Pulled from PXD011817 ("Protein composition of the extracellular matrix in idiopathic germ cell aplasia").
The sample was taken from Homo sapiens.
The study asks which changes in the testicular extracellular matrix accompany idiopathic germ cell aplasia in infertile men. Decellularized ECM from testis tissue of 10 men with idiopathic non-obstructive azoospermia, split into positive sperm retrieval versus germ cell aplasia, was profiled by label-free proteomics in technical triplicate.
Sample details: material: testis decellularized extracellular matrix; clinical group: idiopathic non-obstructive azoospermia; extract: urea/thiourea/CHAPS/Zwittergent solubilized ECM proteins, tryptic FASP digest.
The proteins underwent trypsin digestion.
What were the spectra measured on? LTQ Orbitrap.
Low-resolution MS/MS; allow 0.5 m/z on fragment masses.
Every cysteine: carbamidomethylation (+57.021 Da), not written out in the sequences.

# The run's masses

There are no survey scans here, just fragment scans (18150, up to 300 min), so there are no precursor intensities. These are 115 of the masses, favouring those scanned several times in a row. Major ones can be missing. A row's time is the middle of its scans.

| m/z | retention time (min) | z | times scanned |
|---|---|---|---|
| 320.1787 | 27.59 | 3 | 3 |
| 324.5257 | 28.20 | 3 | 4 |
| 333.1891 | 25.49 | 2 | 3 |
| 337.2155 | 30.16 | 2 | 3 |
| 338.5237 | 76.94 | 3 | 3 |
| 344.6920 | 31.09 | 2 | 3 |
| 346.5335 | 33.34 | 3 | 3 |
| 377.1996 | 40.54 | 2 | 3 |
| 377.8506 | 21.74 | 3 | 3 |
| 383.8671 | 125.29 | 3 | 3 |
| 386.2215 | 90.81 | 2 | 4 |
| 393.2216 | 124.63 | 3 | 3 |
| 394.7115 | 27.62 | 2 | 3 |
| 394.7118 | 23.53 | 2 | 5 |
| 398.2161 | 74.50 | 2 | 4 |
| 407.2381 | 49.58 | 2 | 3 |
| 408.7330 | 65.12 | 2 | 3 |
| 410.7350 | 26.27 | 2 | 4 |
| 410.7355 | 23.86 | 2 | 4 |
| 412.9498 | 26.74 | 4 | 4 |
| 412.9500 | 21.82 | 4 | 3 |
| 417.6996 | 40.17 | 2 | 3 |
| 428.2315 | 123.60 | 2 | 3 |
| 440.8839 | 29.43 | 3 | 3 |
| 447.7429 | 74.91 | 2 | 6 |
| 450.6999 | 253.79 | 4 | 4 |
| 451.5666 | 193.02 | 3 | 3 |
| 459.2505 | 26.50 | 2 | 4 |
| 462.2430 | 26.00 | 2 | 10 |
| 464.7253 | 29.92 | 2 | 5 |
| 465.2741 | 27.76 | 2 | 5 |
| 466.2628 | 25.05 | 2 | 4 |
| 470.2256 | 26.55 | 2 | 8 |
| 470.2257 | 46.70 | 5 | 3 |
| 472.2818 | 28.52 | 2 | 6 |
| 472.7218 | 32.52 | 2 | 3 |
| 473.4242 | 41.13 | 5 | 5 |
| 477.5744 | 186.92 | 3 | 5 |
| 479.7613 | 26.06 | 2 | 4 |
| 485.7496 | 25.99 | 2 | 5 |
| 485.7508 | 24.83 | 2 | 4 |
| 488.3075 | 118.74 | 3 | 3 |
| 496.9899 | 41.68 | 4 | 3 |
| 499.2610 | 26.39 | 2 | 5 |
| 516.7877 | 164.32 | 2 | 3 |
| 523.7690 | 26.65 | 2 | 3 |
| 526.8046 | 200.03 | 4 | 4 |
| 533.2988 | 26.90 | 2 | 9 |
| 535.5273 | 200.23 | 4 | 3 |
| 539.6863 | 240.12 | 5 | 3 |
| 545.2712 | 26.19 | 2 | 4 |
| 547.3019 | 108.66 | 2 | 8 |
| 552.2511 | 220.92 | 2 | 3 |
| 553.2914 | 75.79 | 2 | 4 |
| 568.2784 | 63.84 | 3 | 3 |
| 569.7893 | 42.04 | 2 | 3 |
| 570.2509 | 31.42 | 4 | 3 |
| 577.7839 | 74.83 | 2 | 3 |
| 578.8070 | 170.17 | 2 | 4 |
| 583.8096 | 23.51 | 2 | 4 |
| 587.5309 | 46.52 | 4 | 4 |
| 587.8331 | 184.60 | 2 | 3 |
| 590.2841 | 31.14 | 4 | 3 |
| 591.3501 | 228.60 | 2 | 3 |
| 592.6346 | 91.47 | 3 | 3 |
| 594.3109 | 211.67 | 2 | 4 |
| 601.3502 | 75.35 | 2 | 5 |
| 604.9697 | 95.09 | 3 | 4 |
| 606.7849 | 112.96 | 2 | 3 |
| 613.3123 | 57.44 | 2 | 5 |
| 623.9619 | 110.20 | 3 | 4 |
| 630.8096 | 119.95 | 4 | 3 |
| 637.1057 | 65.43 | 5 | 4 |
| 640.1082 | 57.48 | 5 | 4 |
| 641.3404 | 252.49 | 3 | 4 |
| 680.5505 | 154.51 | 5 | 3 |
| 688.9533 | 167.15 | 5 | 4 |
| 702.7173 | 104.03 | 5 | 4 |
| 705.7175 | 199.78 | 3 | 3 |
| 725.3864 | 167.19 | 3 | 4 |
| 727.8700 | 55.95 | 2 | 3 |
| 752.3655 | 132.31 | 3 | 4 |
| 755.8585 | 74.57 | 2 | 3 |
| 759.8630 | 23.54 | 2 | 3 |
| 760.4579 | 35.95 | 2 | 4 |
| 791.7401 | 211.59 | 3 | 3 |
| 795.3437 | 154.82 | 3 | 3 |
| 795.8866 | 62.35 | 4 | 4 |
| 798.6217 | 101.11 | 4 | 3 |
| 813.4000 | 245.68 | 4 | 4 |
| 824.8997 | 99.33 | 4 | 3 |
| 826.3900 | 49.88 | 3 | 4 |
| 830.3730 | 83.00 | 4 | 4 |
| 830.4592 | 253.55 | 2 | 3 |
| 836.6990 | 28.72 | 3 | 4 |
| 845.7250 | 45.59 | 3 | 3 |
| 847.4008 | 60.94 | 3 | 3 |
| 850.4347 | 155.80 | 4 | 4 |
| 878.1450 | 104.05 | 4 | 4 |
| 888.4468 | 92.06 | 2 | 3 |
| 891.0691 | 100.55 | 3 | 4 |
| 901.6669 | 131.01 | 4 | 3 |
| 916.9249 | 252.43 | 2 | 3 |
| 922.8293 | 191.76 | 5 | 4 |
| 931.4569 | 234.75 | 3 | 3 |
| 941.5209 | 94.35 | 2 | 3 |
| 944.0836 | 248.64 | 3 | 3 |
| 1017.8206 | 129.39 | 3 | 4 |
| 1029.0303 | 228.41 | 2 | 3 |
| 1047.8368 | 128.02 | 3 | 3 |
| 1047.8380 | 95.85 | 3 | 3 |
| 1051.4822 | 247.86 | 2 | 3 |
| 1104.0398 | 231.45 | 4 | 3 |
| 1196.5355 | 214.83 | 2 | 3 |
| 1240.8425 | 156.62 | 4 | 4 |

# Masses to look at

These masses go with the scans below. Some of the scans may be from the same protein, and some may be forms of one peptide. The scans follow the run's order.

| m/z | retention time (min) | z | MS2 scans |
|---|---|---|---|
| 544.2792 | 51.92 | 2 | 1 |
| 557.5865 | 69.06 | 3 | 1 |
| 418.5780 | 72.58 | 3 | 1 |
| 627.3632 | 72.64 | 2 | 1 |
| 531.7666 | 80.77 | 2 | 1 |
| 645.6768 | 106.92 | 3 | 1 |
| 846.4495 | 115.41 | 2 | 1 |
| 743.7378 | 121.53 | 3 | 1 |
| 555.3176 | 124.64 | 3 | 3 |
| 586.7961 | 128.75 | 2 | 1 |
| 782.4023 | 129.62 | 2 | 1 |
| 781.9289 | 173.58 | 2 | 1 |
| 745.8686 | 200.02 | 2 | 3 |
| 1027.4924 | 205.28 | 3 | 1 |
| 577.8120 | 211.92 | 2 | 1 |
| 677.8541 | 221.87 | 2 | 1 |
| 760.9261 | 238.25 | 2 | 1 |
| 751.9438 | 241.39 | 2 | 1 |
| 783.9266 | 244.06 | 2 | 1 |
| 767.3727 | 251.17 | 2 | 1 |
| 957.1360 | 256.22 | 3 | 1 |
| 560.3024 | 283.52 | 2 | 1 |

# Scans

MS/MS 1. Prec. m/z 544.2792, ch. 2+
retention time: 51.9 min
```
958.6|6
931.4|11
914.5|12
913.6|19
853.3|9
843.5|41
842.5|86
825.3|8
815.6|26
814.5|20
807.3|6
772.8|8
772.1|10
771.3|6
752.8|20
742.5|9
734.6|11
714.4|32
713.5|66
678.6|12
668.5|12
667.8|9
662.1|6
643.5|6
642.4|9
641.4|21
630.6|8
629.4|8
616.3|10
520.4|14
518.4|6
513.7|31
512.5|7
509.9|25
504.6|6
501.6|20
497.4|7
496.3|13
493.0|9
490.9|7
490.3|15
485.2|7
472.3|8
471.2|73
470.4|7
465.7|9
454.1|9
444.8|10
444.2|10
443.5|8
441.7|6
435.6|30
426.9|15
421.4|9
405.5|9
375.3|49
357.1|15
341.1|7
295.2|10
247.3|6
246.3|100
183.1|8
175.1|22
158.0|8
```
Fragment assignments:
175.1  y1
246.3  y2
375.3  y3
490.3  y4
713.5  b6
842.5  b7
913.6  b8
742.5  y6-NH3
183.1  b2-H2O
814.5  a7
714.4  b6 iso1
843.5  b7 iso1
914.5  b8 iso1
Peptide candidates:
  AEQLRDEAR	30%
  (carb)-EREALEAAR	5%
More than one sequence is compatible with the scan.

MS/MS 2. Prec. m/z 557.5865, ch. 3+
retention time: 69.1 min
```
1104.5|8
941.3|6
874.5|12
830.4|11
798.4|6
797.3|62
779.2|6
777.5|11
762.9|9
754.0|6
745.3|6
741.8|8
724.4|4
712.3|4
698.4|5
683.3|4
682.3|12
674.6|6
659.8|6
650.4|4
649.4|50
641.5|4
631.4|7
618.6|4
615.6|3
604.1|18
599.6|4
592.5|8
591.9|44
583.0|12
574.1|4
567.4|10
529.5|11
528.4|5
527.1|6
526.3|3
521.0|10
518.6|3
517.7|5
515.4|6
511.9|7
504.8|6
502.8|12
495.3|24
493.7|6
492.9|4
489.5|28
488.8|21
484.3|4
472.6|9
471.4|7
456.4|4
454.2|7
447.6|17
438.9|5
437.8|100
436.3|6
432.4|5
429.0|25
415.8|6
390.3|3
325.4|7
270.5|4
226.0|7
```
Fragment assignments:
649.4  y6
777.5  y7
874.5  y8
437.8  y8^2
495.3  y9^2
1104.5  y10
659.8  y12^2
454.2  b4
567.4  b5
682.3  b6
797.3  b7
447.6  b8^2
511.9  b9^2
591.9  b10^2
712.3  b13^2
762.9  b14^2
429.0  y8-H2O^2
436.3  b4-H2O
502.8  b9-H2O^2
583.0  b10-H2O^2
650.4  y6 iso1
683.3  b6 iso1
798.4  b7 iso1
Peptide candidates:
  HSQTIDDPQCPSGTK	99%
Source protein: Collagen alpha-1(IV) chain (COL4A1, P02462)

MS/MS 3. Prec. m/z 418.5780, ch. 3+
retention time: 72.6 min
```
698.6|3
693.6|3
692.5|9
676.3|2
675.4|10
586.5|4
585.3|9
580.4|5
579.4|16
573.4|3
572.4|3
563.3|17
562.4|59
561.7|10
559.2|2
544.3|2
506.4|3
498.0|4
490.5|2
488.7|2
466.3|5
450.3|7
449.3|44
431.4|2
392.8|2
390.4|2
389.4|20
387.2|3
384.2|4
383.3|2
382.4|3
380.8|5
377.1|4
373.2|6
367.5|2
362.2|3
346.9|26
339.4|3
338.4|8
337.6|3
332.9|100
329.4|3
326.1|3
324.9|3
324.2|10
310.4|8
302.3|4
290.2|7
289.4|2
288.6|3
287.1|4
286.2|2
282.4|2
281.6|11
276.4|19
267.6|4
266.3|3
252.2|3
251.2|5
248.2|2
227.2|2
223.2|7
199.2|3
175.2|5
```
Fragment assignments:
362.2  y3
449.3  y4
562.4  y5
675.4  y6
266.3  b2
466.3  b4
579.4  b5
290.2  b5^2
692.5  b6
346.9  b6^2
450.3  y4 iso1
563.3  y5 iso1
580.4  b5 iso1
676.3  y6 iso1
693.6  b6 iso1
Peptide candidates:
  HKEALIISNTK	90%
Source protein: Nesprin-2 (SYNE2, Q8WXH0)

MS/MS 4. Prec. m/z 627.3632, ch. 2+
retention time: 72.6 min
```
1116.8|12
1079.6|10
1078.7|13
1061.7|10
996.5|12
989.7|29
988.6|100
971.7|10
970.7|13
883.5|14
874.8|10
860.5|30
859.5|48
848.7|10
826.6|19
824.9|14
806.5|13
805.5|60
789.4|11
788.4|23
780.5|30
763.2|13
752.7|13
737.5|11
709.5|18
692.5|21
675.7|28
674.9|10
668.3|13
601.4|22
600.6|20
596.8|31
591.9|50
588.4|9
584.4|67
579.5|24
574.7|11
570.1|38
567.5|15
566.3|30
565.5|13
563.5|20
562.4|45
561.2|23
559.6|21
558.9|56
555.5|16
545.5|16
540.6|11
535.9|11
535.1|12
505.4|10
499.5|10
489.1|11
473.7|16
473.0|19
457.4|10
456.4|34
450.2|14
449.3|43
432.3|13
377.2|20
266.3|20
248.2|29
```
The same neutral mass as scan 3, in a different charge state and at about the same time. Recurring here: scan 3's b2, b5, b6, y4 and y5.
Fragment assignments:
449.3  y4
562.4  y5
859.5  y8
988.6  y9
1116.8  y10
558.9  y10^2
266.3  b2
579.5  b5
692.5  b6
805.5  b7
970.7  y9-H2O
377.2  b3-H2O
248.2  y2 or b2-H2O
450.2  y4 iso1
563.5  y5 iso1
806.5  b7 iso1
860.5  y8 iso1
971.7  y9-H2O iso1
989.7  y9 iso1
Peptide candidates:
  HKEALIISNTK	90%
Source protein: Nesprin-2 (SYNE2, Q8WXH0)

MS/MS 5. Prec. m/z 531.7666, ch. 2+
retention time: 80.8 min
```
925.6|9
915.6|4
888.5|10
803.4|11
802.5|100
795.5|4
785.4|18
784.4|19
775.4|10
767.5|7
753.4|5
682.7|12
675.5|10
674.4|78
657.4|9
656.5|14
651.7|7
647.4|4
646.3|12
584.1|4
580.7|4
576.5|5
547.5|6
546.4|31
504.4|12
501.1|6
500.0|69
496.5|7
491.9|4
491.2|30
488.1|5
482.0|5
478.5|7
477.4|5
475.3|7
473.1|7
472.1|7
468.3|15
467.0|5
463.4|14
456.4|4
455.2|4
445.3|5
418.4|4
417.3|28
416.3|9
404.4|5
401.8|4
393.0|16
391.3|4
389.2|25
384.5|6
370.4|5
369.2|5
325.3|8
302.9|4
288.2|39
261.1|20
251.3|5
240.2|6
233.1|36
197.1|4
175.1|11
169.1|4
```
Fragment assignments:
175.1  y1
288.2  y2
417.3  y3
546.4  y4
674.4  y5
802.5  y6
401.8  y6^2
915.6  y7
261.1  b2
389.2  b3
646.3  b5
775.4  b6
888.5  b7
656.5  y5-H2O
784.4  y6-H2O
393.0  y6-H2O^2
233.1  a2
418.4  y3 iso1
547.5  y4 iso1
647.4  b5 iso1
675.5  y5 iso1
803.4  y6 iso1
Peptide candidates:
  M(ox)IQQEEIR	99%
Source protein: Septin-14 (SEPTIN14, Q6ZU15) (or a close relative)

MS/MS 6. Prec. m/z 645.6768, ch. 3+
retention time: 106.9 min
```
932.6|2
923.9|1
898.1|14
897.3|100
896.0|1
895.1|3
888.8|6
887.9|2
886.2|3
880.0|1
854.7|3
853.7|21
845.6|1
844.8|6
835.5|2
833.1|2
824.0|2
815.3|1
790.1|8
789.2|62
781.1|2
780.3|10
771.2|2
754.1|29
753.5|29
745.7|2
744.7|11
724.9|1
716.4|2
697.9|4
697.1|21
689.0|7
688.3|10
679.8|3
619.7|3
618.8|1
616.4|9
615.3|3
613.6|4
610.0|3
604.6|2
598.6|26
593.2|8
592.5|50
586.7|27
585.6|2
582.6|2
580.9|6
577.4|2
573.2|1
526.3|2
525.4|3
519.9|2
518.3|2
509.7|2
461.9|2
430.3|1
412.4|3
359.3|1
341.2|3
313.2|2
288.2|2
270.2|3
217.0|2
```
Fragment assignments:
835.5  y7
582.6  y10^2
697.1  y12^2
753.5  y13^2
789.2  y14^2
853.7  y15^2
897.3  y16^2
598.6  y16^3
932.6  y17^2
895.1  b17^2
744.7  y13-H2O^2
341.2  b4-H2O
525.4  b6-H2O
592.5  b12-H2O^2
616.4  y17-H2O^3 or y17-NH3^3
688.3  y12-H2O^2 or y12-NH3^2
780.3  y14-H2O^2 or y14-NH3^2
Peptide candidates:
  AASEALQTQLSTDTKKDK	99%
Source protein: Septin-14 (SEPTIN14, Q6ZU15) (or a close relative)

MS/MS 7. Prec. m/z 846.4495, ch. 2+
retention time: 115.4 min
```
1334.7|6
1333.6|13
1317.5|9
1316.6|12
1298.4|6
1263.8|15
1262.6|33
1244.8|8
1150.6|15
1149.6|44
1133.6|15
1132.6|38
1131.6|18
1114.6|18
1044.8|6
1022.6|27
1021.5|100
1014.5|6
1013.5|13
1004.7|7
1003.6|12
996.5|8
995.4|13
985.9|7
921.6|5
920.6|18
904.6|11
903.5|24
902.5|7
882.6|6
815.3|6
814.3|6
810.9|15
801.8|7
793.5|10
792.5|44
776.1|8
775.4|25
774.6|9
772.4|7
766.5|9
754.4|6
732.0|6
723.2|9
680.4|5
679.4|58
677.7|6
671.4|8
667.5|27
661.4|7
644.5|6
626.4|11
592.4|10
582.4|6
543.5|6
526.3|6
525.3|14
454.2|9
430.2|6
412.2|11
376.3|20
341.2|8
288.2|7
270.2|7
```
Relative to scan 6, the neutral mass is about 243.12 Da lighter. Moved by the same mass, divided by the ion's charge: that scan's y7 to 592.4 (y5 here), y14^2 to 667.5 (y12^2 here), y15^2 to 732.0 (y13^2 here), y17^2 to 810.9 (y15^2 here).
Fragment assignments:
376.3  y3
592.4  y5
679.4  y6
792.5  y7
920.6  y8
1021.5  y9
1149.6  y10
1262.6  y11
1333.6  y12
667.5  y12^2
732.0  y13^2
810.9  y15^2
430.2  b5
671.4  b7
772.4  b8
1013.5  b10
1316.6  b13
661.4  y6-H2O
902.5  y8-H2O
903.5  y8-NH3
1003.6  y9-H2O
1131.6  y10-H2O
1132.6  y10-NH3
1244.8  y11-H2O
766.5  y14-H2O^2
341.2  b4-H2O
412.2  b5-H2O
525.3  b6-H2O
754.4  b8-H2O
882.6  b9-H2O
995.4  b10-H2O
775.4  y7-NH3 or y14^2
526.3  b6-H2O iso1
680.4  y6 iso1
793.5  y7 iso1
904.6  y8-NH3 iso1
921.6  y8 iso1
1004.7  y9-H2O iso1
1014.5  b10 iso1
1022.6  y9 iso1
1133.6  y10-NH3 iso1
1150.6  y10 iso1
1263.8  y11 iso1
1317.5  b13 iso1
1334.7  y12 iso1
Peptide candidates:
  AASEALQTQLSTDTKK	99%
Source protein: Septin-14 (SEPTIN14, Q6ZU15) (or a close relative)

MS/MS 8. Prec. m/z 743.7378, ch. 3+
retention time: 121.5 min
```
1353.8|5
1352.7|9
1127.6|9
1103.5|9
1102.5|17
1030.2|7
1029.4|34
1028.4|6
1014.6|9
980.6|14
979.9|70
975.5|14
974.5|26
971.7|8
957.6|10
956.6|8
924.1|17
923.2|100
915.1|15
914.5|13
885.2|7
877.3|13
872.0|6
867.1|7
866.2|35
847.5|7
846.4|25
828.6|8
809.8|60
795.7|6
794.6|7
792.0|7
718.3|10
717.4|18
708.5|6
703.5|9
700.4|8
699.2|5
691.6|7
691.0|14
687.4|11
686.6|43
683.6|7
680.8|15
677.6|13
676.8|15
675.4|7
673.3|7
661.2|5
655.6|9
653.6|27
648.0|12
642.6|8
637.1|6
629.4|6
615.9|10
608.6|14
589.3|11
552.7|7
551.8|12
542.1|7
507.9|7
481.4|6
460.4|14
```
Fragment assignments:
460.4  y4
589.3  y5
717.4  y6
846.4  y7
974.5  y8
1102.5  y9
551.8  y9^2
608.6  y10^2
1352.7  y11
676.8  y11^2
809.8  y13^2
866.2  y14^2
923.2  y15^2
615.9  y15^3
979.9  y16^2
653.6  y16^3
1029.4  y17^2
686.6  y17^3
1014.6  b9
507.9  b9^2
1127.6  b10
700.4  y6-NH3
481.4  b5-H2O
718.3  y6 iso1
847.5  y7 iso1
975.5  y8 iso1
1103.5  y9 iso1
1353.8  y11 iso1
Peptide candidates:
  ATVLNLHQHLKQEQEGVER	99%
Source protein: Nesprin-2 (SYNE2, Q8WXH0)

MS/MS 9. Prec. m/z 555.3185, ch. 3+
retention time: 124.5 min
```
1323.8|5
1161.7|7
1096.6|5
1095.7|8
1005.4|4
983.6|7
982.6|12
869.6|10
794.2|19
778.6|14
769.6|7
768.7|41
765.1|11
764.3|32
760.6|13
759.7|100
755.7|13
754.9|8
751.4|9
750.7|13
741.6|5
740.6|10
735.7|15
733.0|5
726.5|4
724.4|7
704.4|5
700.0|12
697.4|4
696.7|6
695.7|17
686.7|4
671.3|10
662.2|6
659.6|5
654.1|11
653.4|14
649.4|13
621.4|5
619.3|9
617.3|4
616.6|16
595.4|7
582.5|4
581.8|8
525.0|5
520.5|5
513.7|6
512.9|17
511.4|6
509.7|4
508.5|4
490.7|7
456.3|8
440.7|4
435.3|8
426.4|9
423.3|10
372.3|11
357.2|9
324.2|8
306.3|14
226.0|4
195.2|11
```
Fragment assignments:
659.6  y5
508.5  y8^2
671.3  y11^2
735.7  y12^2
764.3  y13^2
195.2  b2
324.2  b3
423.3  b4
649.4  b6
778.6  b7
1005.4  b9
1161.7  b10
695.7  b12^2
759.7  b13^2
869.6  y7-NH3
726.5  y12-H2O^2
306.3  b3-H2O
750.7  b13-H2O^2
Peptide candidates:
  HGEVILENIRPMKK	99%
Source protein: Nesprin-2 (SYNE2, Q8WXH0)

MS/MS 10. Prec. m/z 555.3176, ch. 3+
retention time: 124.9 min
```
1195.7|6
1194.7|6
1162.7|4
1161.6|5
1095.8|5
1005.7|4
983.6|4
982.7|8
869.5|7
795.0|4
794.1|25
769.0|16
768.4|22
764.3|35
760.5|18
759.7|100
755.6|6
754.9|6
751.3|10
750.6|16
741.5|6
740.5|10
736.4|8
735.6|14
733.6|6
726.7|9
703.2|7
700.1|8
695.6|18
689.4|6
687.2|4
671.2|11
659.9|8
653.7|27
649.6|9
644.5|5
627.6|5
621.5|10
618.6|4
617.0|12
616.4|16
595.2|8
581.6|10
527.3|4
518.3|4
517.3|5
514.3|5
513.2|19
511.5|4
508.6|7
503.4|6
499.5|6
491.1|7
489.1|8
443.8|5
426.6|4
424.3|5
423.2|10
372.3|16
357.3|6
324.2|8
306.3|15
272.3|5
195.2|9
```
The same precursor as scan 9 and at about the same time. Recurring here: that scan's b9, b10, b12^2, b13^2, y8^2, y11^2, y12^2 and y13^2.
Fragment assignments:
443.8  y7^2
508.6  y8^2
671.2  y11^2
735.6  y12^2
764.3  y13^2
195.2  b2
324.2  b3
423.2  b4
649.6  b6
1005.7  b9
1161.6  b10
581.6  b10^2
695.6  b12^2
759.7  b13^2
726.7  y12-H2O^2
306.3  b3-H2O
750.6  b13-H2O^2
1162.7  b10 iso1
Peptide candidates:
  HGEVILENIRPMKK	99%
Source protein: Nesprin-2 (SYNE2, Q8WXH0)

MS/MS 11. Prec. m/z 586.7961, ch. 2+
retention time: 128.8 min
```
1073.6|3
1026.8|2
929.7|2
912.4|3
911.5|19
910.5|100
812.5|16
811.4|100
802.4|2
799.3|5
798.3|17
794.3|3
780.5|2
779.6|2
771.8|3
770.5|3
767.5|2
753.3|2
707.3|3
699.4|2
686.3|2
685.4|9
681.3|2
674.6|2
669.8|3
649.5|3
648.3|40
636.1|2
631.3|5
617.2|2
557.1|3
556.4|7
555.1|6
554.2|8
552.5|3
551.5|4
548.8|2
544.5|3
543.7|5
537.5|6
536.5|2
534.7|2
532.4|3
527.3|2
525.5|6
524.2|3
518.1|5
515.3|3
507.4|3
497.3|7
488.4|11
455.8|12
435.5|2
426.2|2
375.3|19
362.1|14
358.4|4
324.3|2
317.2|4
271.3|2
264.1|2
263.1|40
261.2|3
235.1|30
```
Fragment assignments:
261.2  y2
375.3  y3
488.4  y4
648.3  y5
811.4  y6
910.5  y7
455.8  y7^2
1073.6  y8
537.5  y8^2
263.1  b2
362.1  b3
685.4  b5
798.3  b6
631.3  y5-NH3
794.3  y6-NH3
507.4  b4-H2O
235.1  a2
497.3  a4
649.5  y5 iso1
686.3  b5 iso1
799.3  b6 iso1
812.5  y6 iso1
911.5  y7 iso1
Peptide candidates:
  VYVYCINNK	99%
Source protein: Beta-defensin 123 (DEFB123, Q8N688)

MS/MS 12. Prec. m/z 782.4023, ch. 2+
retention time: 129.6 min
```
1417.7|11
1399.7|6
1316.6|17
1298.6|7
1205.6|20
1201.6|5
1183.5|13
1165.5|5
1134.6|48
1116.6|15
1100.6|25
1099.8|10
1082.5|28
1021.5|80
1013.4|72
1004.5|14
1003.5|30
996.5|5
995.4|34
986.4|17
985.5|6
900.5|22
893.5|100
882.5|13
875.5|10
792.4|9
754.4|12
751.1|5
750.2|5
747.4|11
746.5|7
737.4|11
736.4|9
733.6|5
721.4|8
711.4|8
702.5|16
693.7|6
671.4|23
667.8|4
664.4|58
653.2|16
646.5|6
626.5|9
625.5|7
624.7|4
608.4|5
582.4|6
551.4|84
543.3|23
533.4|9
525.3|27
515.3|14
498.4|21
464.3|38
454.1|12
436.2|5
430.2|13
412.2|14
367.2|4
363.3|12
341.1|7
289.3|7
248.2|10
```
Against scan 7, the neutral mass is about 128.09 Da lighter. Recurring here: scan 7's b5, b7, b10 and b13. Moved by the same mass: scan 7's y3 to 248.2 (y2 here), y5 to 464.3 (y4 here), y6 to 551.4 (y5 here), y7 to 664.4 (y6 here), y8 to 792.4 (y7 here).
Fragment assignments:
248.2  y2
363.3  y3
464.3  y4
551.4  y5
664.4  y6
792.4  y7
893.5  y8
1021.5  y9
1134.6  y10
1205.6  y11
667.8  y12^2
711.4  y13^2
430.2  b5
543.3  b6
671.4  b7
900.5  b9
1013.4  b10
1100.6  b11
1201.6  b12
1316.6  b13
1417.7  b14
533.4  y5-H2O
646.5  y6-H2O
875.5  y8-H2O
1003.5  y9-H2O
1116.6  y10-H2O
702.5  y13-H2O^2
341.1  b4-H2O
412.2  b5-H2O
525.3  b6-H2O
653.2  b7-H2O
754.4  b8-H2O
882.5  b9-H2O
995.4  b10-H2O
1082.5  b11-H2O
1183.5  b12-H2O
1298.6  b13-H2O
1399.7  b14-H2O
515.3  a6
985.5  a10
1004.5  y9-H2O iso1
Peptide candidates:
  AASEALQTQLSTDTK	99%
Source protein: Septin-14 (SEPTIN14, Q6ZU15) (or a close relative)

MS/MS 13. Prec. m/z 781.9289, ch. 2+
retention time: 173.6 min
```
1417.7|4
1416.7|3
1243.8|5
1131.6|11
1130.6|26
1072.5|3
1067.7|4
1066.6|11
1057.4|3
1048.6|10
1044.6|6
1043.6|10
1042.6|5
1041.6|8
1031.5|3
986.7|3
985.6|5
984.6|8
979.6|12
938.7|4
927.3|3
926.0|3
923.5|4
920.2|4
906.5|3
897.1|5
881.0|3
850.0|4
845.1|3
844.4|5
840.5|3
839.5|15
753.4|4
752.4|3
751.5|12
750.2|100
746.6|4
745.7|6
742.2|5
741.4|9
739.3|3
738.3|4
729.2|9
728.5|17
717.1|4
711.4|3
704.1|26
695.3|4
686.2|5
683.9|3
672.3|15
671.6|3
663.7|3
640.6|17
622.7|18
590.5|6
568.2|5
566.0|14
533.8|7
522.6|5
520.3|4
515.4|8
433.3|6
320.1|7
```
Fragment assignments:
515.4  y5
839.5  y8
1043.6  y10
1130.6  y11
566.0  y11^2
1243.8  y12
622.7  y12^2
704.1  y13^2
320.1  b2
433.3  b3
520.3  b4
1048.6  b9
1416.7  b13
751.5  y7-NH3
1031.5  b9-NH3
752.4  y7-NH3 iso1
840.5  y8 iso1
1044.6  y10 iso1
1131.6  y11 iso1
Peptide candidates:
  (carb)-IYISGM(ox)APRPSLAK	85%
Source protein: Vitronectin (VTN, P04004)

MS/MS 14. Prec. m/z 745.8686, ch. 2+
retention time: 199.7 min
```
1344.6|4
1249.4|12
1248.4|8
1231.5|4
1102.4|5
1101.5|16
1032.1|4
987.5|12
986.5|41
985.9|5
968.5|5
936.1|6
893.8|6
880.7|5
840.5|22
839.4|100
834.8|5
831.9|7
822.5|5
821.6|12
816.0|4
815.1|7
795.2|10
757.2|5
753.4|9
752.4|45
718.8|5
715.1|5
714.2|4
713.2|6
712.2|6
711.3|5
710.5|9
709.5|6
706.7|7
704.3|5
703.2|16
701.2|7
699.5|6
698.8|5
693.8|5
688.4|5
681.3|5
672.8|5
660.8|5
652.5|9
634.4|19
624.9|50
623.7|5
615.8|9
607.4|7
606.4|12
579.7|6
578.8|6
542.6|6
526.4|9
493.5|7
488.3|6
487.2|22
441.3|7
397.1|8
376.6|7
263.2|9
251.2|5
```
Fragment assignments:
397.1  y3
526.4  y4
752.4  y6
839.4  y7
986.5  y8
1101.5  y9
1248.4  y10
624.9  y10^2
652.5  b5
968.5  y8-H2O
615.8  y10-H2O^2
487.2  b4-H2O
634.4  b5-H2O
488.3  b4-H2O iso1
753.4  y6 iso1
840.5  y7 iso1
987.5  y8 iso1
1102.4  y9 iso1
Peptide candidates:
  EIFDFSPEEHLK	99%
Source protein: Nesprin-2 (SYNE2, Q8WXH0)

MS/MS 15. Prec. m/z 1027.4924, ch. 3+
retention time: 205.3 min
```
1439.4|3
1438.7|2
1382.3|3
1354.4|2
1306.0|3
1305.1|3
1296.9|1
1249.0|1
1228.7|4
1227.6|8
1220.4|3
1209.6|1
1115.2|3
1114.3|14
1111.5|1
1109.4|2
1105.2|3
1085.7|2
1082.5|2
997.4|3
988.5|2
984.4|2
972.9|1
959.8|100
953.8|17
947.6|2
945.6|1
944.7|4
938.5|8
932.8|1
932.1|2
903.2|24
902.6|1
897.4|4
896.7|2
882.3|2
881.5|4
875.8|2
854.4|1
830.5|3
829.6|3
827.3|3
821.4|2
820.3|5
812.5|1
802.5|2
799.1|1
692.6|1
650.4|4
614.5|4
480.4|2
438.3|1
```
Fragment assignments:
829.6  y7
1227.6  y11
614.5  y11^2
827.3  y16^2
1114.3  y22^2
1305.1  y26^2
903.2  y27^3
1382.3  y28^2
959.8  y29^3
1105.2  y22-H2O^2
953.8  y29-H2O^3
1228.7  y11 iso1
Peptide candidates:
  GFP(ox)GPPGP(ox)DGLP(ox)GSM(ox)GPP(ox)GTPSVDHGFLVTR	15%
  GFP(ox)GP(ox)PGPDGLP(ox)GSM(ox)GPP(ox)GTPSVDHGFLVTR	10%
The site of the modification is ambiguous.
Source protein: Collagen alpha-1(IV) chain (COL4A1, P02462), if the peptide is right

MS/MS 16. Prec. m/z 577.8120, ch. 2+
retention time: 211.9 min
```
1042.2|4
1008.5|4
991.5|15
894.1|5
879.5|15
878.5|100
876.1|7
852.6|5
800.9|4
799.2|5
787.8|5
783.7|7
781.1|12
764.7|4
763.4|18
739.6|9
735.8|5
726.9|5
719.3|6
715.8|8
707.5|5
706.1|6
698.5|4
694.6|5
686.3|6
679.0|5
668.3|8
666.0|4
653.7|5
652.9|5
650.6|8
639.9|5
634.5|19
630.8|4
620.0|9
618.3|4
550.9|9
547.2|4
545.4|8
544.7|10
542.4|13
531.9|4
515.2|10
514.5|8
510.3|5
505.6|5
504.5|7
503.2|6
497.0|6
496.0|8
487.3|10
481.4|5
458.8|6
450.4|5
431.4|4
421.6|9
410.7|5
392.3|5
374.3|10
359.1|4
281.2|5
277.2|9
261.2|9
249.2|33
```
Fragment assignments:
261.2  y2
374.3  y3
487.3  y4
634.5  y5
763.4  y6
878.5  y7
991.5  y8
277.2  b2
392.3  b3
668.3  b5
1008.5  b8
503.2  b4-H2O
249.2  a2
879.5  y7 iso1
Peptide candidates:
  YLDEFLLNK	99%
Source protein: Unconventional myosin-IXb (MYO9B, Q13459)

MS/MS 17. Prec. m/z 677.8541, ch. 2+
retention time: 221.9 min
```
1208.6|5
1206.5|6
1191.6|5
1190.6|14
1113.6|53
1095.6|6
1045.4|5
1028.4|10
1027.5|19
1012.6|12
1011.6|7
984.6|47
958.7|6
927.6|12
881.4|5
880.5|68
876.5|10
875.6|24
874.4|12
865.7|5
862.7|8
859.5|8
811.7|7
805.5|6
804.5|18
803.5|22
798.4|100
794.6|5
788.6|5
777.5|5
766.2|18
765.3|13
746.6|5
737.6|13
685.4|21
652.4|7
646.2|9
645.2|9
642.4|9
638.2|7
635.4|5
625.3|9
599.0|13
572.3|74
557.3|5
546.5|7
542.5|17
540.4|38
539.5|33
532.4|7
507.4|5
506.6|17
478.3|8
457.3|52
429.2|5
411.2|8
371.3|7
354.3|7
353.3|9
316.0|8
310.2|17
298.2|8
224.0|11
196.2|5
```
Fragment assignments:
310.2  y2
457.3  y3
572.3  y4
685.4  y5
798.4  y6
927.6  y7
984.6  y8
1113.6  y9
371.3  b3
557.3  b5
1095.6  y9-H2O
224.0  b2-H2O
353.3  b3-H2O
411.2  b4-NH3
540.4  b5-NH3
652.4  b6-H2O
880.5  b8-H2O
1027.5  b9-H2O
1190.6  b10-H2O
642.4  a6
1028.4  b9-H2O iso1
Peptide candidates:
  QLEGEIIDFYK	99%
Source protein: Septin-14 (SEPTIN14, Q6ZU15) (or a close relative)

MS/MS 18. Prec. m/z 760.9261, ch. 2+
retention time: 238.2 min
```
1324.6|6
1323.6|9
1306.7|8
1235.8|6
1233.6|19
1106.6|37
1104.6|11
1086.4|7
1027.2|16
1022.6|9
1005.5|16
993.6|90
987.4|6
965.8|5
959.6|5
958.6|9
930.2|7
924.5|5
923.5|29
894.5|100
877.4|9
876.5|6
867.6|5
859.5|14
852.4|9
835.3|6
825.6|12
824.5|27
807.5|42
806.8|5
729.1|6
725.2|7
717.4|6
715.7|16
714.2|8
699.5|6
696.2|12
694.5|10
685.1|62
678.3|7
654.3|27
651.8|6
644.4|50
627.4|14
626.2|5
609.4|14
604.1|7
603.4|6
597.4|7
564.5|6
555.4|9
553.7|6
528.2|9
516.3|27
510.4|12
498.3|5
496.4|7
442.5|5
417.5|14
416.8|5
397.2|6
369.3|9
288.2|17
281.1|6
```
Fragment assignments:
288.2  y2
516.3  y4
644.4  y5
807.5  y6
894.5  y7
993.6  y8
1106.6  y9
553.7  y9^2
1235.8  y10
1306.7  y11
528.2  b5
627.4  b6
877.4  b8
1005.5  b9
1104.6  b10
1233.6  b11
498.3  y4-H2O
876.5  y7-H2O
397.2  b4-H2O
510.4  b5-H2O
609.4  b6-H2O
859.5  b8-H2O
Peptide candidates:
  TIAEIVSYQVELR	99%
Source protein: Nesprin-2 (SYNE2, Q8WXH0)

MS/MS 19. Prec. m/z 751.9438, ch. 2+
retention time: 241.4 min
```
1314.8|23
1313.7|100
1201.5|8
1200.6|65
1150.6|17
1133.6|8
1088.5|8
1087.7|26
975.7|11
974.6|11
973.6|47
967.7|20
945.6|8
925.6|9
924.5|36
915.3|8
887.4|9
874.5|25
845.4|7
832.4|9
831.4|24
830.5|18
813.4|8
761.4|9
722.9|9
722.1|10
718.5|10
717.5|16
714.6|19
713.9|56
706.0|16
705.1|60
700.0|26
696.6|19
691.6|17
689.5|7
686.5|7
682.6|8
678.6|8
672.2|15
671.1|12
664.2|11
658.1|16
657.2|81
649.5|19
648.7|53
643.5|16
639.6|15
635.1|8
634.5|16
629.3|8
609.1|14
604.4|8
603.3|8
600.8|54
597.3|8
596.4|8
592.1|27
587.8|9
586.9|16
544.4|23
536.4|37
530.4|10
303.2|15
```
Fragment assignments: none
Peptide candidates: no confident match

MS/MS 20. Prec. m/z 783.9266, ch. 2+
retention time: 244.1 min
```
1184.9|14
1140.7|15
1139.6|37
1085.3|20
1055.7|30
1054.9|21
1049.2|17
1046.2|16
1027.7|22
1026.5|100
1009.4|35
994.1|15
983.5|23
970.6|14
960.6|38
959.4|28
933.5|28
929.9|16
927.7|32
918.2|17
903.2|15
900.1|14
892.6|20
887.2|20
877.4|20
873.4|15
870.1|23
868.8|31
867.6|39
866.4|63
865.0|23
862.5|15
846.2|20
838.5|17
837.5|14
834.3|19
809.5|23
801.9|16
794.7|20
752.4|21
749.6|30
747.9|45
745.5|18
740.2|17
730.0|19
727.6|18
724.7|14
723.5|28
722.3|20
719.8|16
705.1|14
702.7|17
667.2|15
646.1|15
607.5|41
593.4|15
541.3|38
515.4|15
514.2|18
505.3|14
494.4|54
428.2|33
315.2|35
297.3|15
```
Fragment assignments: none
Peptide candidates: unidentified

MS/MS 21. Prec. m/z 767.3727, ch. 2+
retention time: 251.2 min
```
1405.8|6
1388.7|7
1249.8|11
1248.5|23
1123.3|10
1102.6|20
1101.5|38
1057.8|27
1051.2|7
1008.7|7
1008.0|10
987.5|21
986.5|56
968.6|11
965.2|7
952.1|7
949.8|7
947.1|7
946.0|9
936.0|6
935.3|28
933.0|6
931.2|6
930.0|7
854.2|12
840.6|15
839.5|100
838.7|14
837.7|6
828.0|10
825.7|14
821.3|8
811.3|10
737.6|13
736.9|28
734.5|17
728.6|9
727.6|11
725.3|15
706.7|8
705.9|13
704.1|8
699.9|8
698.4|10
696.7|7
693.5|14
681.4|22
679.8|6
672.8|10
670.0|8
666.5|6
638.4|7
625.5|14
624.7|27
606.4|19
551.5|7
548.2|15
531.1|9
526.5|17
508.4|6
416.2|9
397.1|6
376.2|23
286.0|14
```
Against scan 14, this peptide measures about 43.01 Da heavier. The peaks in common include that scan's y3, y4, y7, y8, y9 and y10.
Fragment assignments:
397.1  y3
526.5  y4
839.5  y7
986.5  y8
1101.5  y9
551.5  y9^2
1248.5  y10
681.4  y11^2
286.0  b2
548.2  b4
1008.7  b8
508.4  y4-H2O
638.4  y5-NH3
821.3  y7-H2O
840.6  y7 iso1
987.5  y8 iso1
1102.6  y9 iso1
Peptide candidates:
  (carb)-EIFDFSPEEHLK	90%
Source protein: Nesprin-2 (SYNE2, Q8WXH0)

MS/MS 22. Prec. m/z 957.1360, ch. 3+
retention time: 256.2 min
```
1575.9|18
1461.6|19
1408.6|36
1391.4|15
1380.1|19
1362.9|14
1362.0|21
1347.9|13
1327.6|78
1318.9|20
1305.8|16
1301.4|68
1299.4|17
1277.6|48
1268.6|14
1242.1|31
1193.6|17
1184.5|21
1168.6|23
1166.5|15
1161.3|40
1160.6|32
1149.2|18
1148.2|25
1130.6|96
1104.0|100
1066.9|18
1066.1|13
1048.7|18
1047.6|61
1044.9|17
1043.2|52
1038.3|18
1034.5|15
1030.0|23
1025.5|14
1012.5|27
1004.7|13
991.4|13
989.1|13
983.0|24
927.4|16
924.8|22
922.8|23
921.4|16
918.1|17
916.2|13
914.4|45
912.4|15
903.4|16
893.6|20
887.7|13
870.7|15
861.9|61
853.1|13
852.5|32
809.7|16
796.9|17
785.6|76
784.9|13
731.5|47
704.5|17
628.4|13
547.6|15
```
Fragment assignments:
785.6  y6
914.4  y7
1130.6  y9
1277.6  y10
1461.6  y12
731.5  y12^2
852.5  y14^2
903.4  y15^2
983.0  y16^2
1047.6  y17^2
1104.0  y18^2
1160.6  y19^2
1242.1  y20^2
1299.4  y21^2
1327.6  y22^2
1166.5  b10
1408.6  b12
796.9  b14^2
870.7  b15^2
1184.5  b20^2
1305.8  b22^2
1362.0  b23^2
1025.5  y8-H2O
1043.2  b18^2 or y8
Peptide candidates:
  SQGNYLLECTKNPSFSEEPWLEIK	99%
Source protein: Nesprin-2 (SYNE2, Q8WXH0)

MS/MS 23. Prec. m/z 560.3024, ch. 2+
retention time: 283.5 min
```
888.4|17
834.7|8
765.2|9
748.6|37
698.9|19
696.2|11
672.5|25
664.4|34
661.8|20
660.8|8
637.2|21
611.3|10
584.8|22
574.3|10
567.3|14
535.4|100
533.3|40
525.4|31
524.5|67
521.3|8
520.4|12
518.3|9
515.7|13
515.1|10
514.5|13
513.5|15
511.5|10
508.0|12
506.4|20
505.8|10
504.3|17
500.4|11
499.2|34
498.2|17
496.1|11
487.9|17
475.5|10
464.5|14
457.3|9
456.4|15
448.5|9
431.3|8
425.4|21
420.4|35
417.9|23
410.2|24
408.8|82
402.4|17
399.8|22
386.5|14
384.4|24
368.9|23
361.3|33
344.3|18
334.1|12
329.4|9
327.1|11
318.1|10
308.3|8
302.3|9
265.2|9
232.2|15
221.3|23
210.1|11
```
Fragment assignments: none
Peptide candidates: unidentified

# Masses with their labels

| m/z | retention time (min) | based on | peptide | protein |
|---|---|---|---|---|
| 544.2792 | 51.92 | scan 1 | AEQLRDEAR (only a guess) | - |
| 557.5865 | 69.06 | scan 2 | HSQTIDDPQCPSGTK | COL4A1 |
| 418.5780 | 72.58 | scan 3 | HKEALIISNTK | SYNE2 |
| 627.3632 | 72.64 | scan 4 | HKEALIISNTK | SYNE2 |
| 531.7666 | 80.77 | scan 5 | M(ox)IQQEEIR | SEPTIN14 (or a close relative) |
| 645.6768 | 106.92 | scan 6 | AASEALQTQLSTDTKKDK | SEPTIN14 (or a close relative) |
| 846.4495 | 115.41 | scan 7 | AASEALQTQLSTDTKK | SEPTIN14 (or a close relative) |
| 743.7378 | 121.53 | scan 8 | ATVLNLHQHLKQEQEGVER | SYNE2 |
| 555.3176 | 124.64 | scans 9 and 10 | HGEVILENIRPMKK | SYNE2 |
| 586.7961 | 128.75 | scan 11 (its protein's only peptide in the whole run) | VYVYCINNK | DEFB123 (rests on one peptide) |
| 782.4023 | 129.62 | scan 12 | AASEALQTQLSTDTK | SEPTIN14 (or a close relative) |
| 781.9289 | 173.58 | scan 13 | (carb)-IYISGM(ox)APRPSLAK | VTN |
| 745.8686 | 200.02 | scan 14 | EIFDFSPEEHLK | SYNE2 |
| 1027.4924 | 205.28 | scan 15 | GFP(ox)GPPGP(ox)DGLP(ox)GSM(ox)GPP(ox)GTPSVDHGFLVTR (only a guess) | COL4A1, if the peptide is right |
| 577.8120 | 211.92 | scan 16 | YLDEFLLNK | MYO9B |
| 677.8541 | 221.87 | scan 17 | QLEGEIIDFYK | SEPTIN14 (or a close relative) |
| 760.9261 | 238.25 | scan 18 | TIAEIVSYQVELR | SYNE2 |
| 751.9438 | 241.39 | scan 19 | unknown | - |
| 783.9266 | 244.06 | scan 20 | unknown | - |
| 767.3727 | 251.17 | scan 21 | (carb)-EIFDFSPEEHLK | SYNE2 |
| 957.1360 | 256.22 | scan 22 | SQGNYLLECTKNPSFSEEPWLEIK | SYNE2 |
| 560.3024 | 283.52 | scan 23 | unknown | - |

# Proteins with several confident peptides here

- Scans 3, 4, 8, 9, 10, 14, 18, 21 and 22: 6 peptides of Nesprin-2 (SYNE2, Q8WXH0). These scans cover residues 881-891, 2204-2227, 3917-3955 and 4062-4080 of its 6885 residues.
- Scans 5, 6, 7, 12 and 17: 5 peptides of Septin-14 (SEPTIN14, Q6ZU15). These scans cover residues 383-390, 398-408 and 411-428 of its 432 residues. Each could also come from a close relative.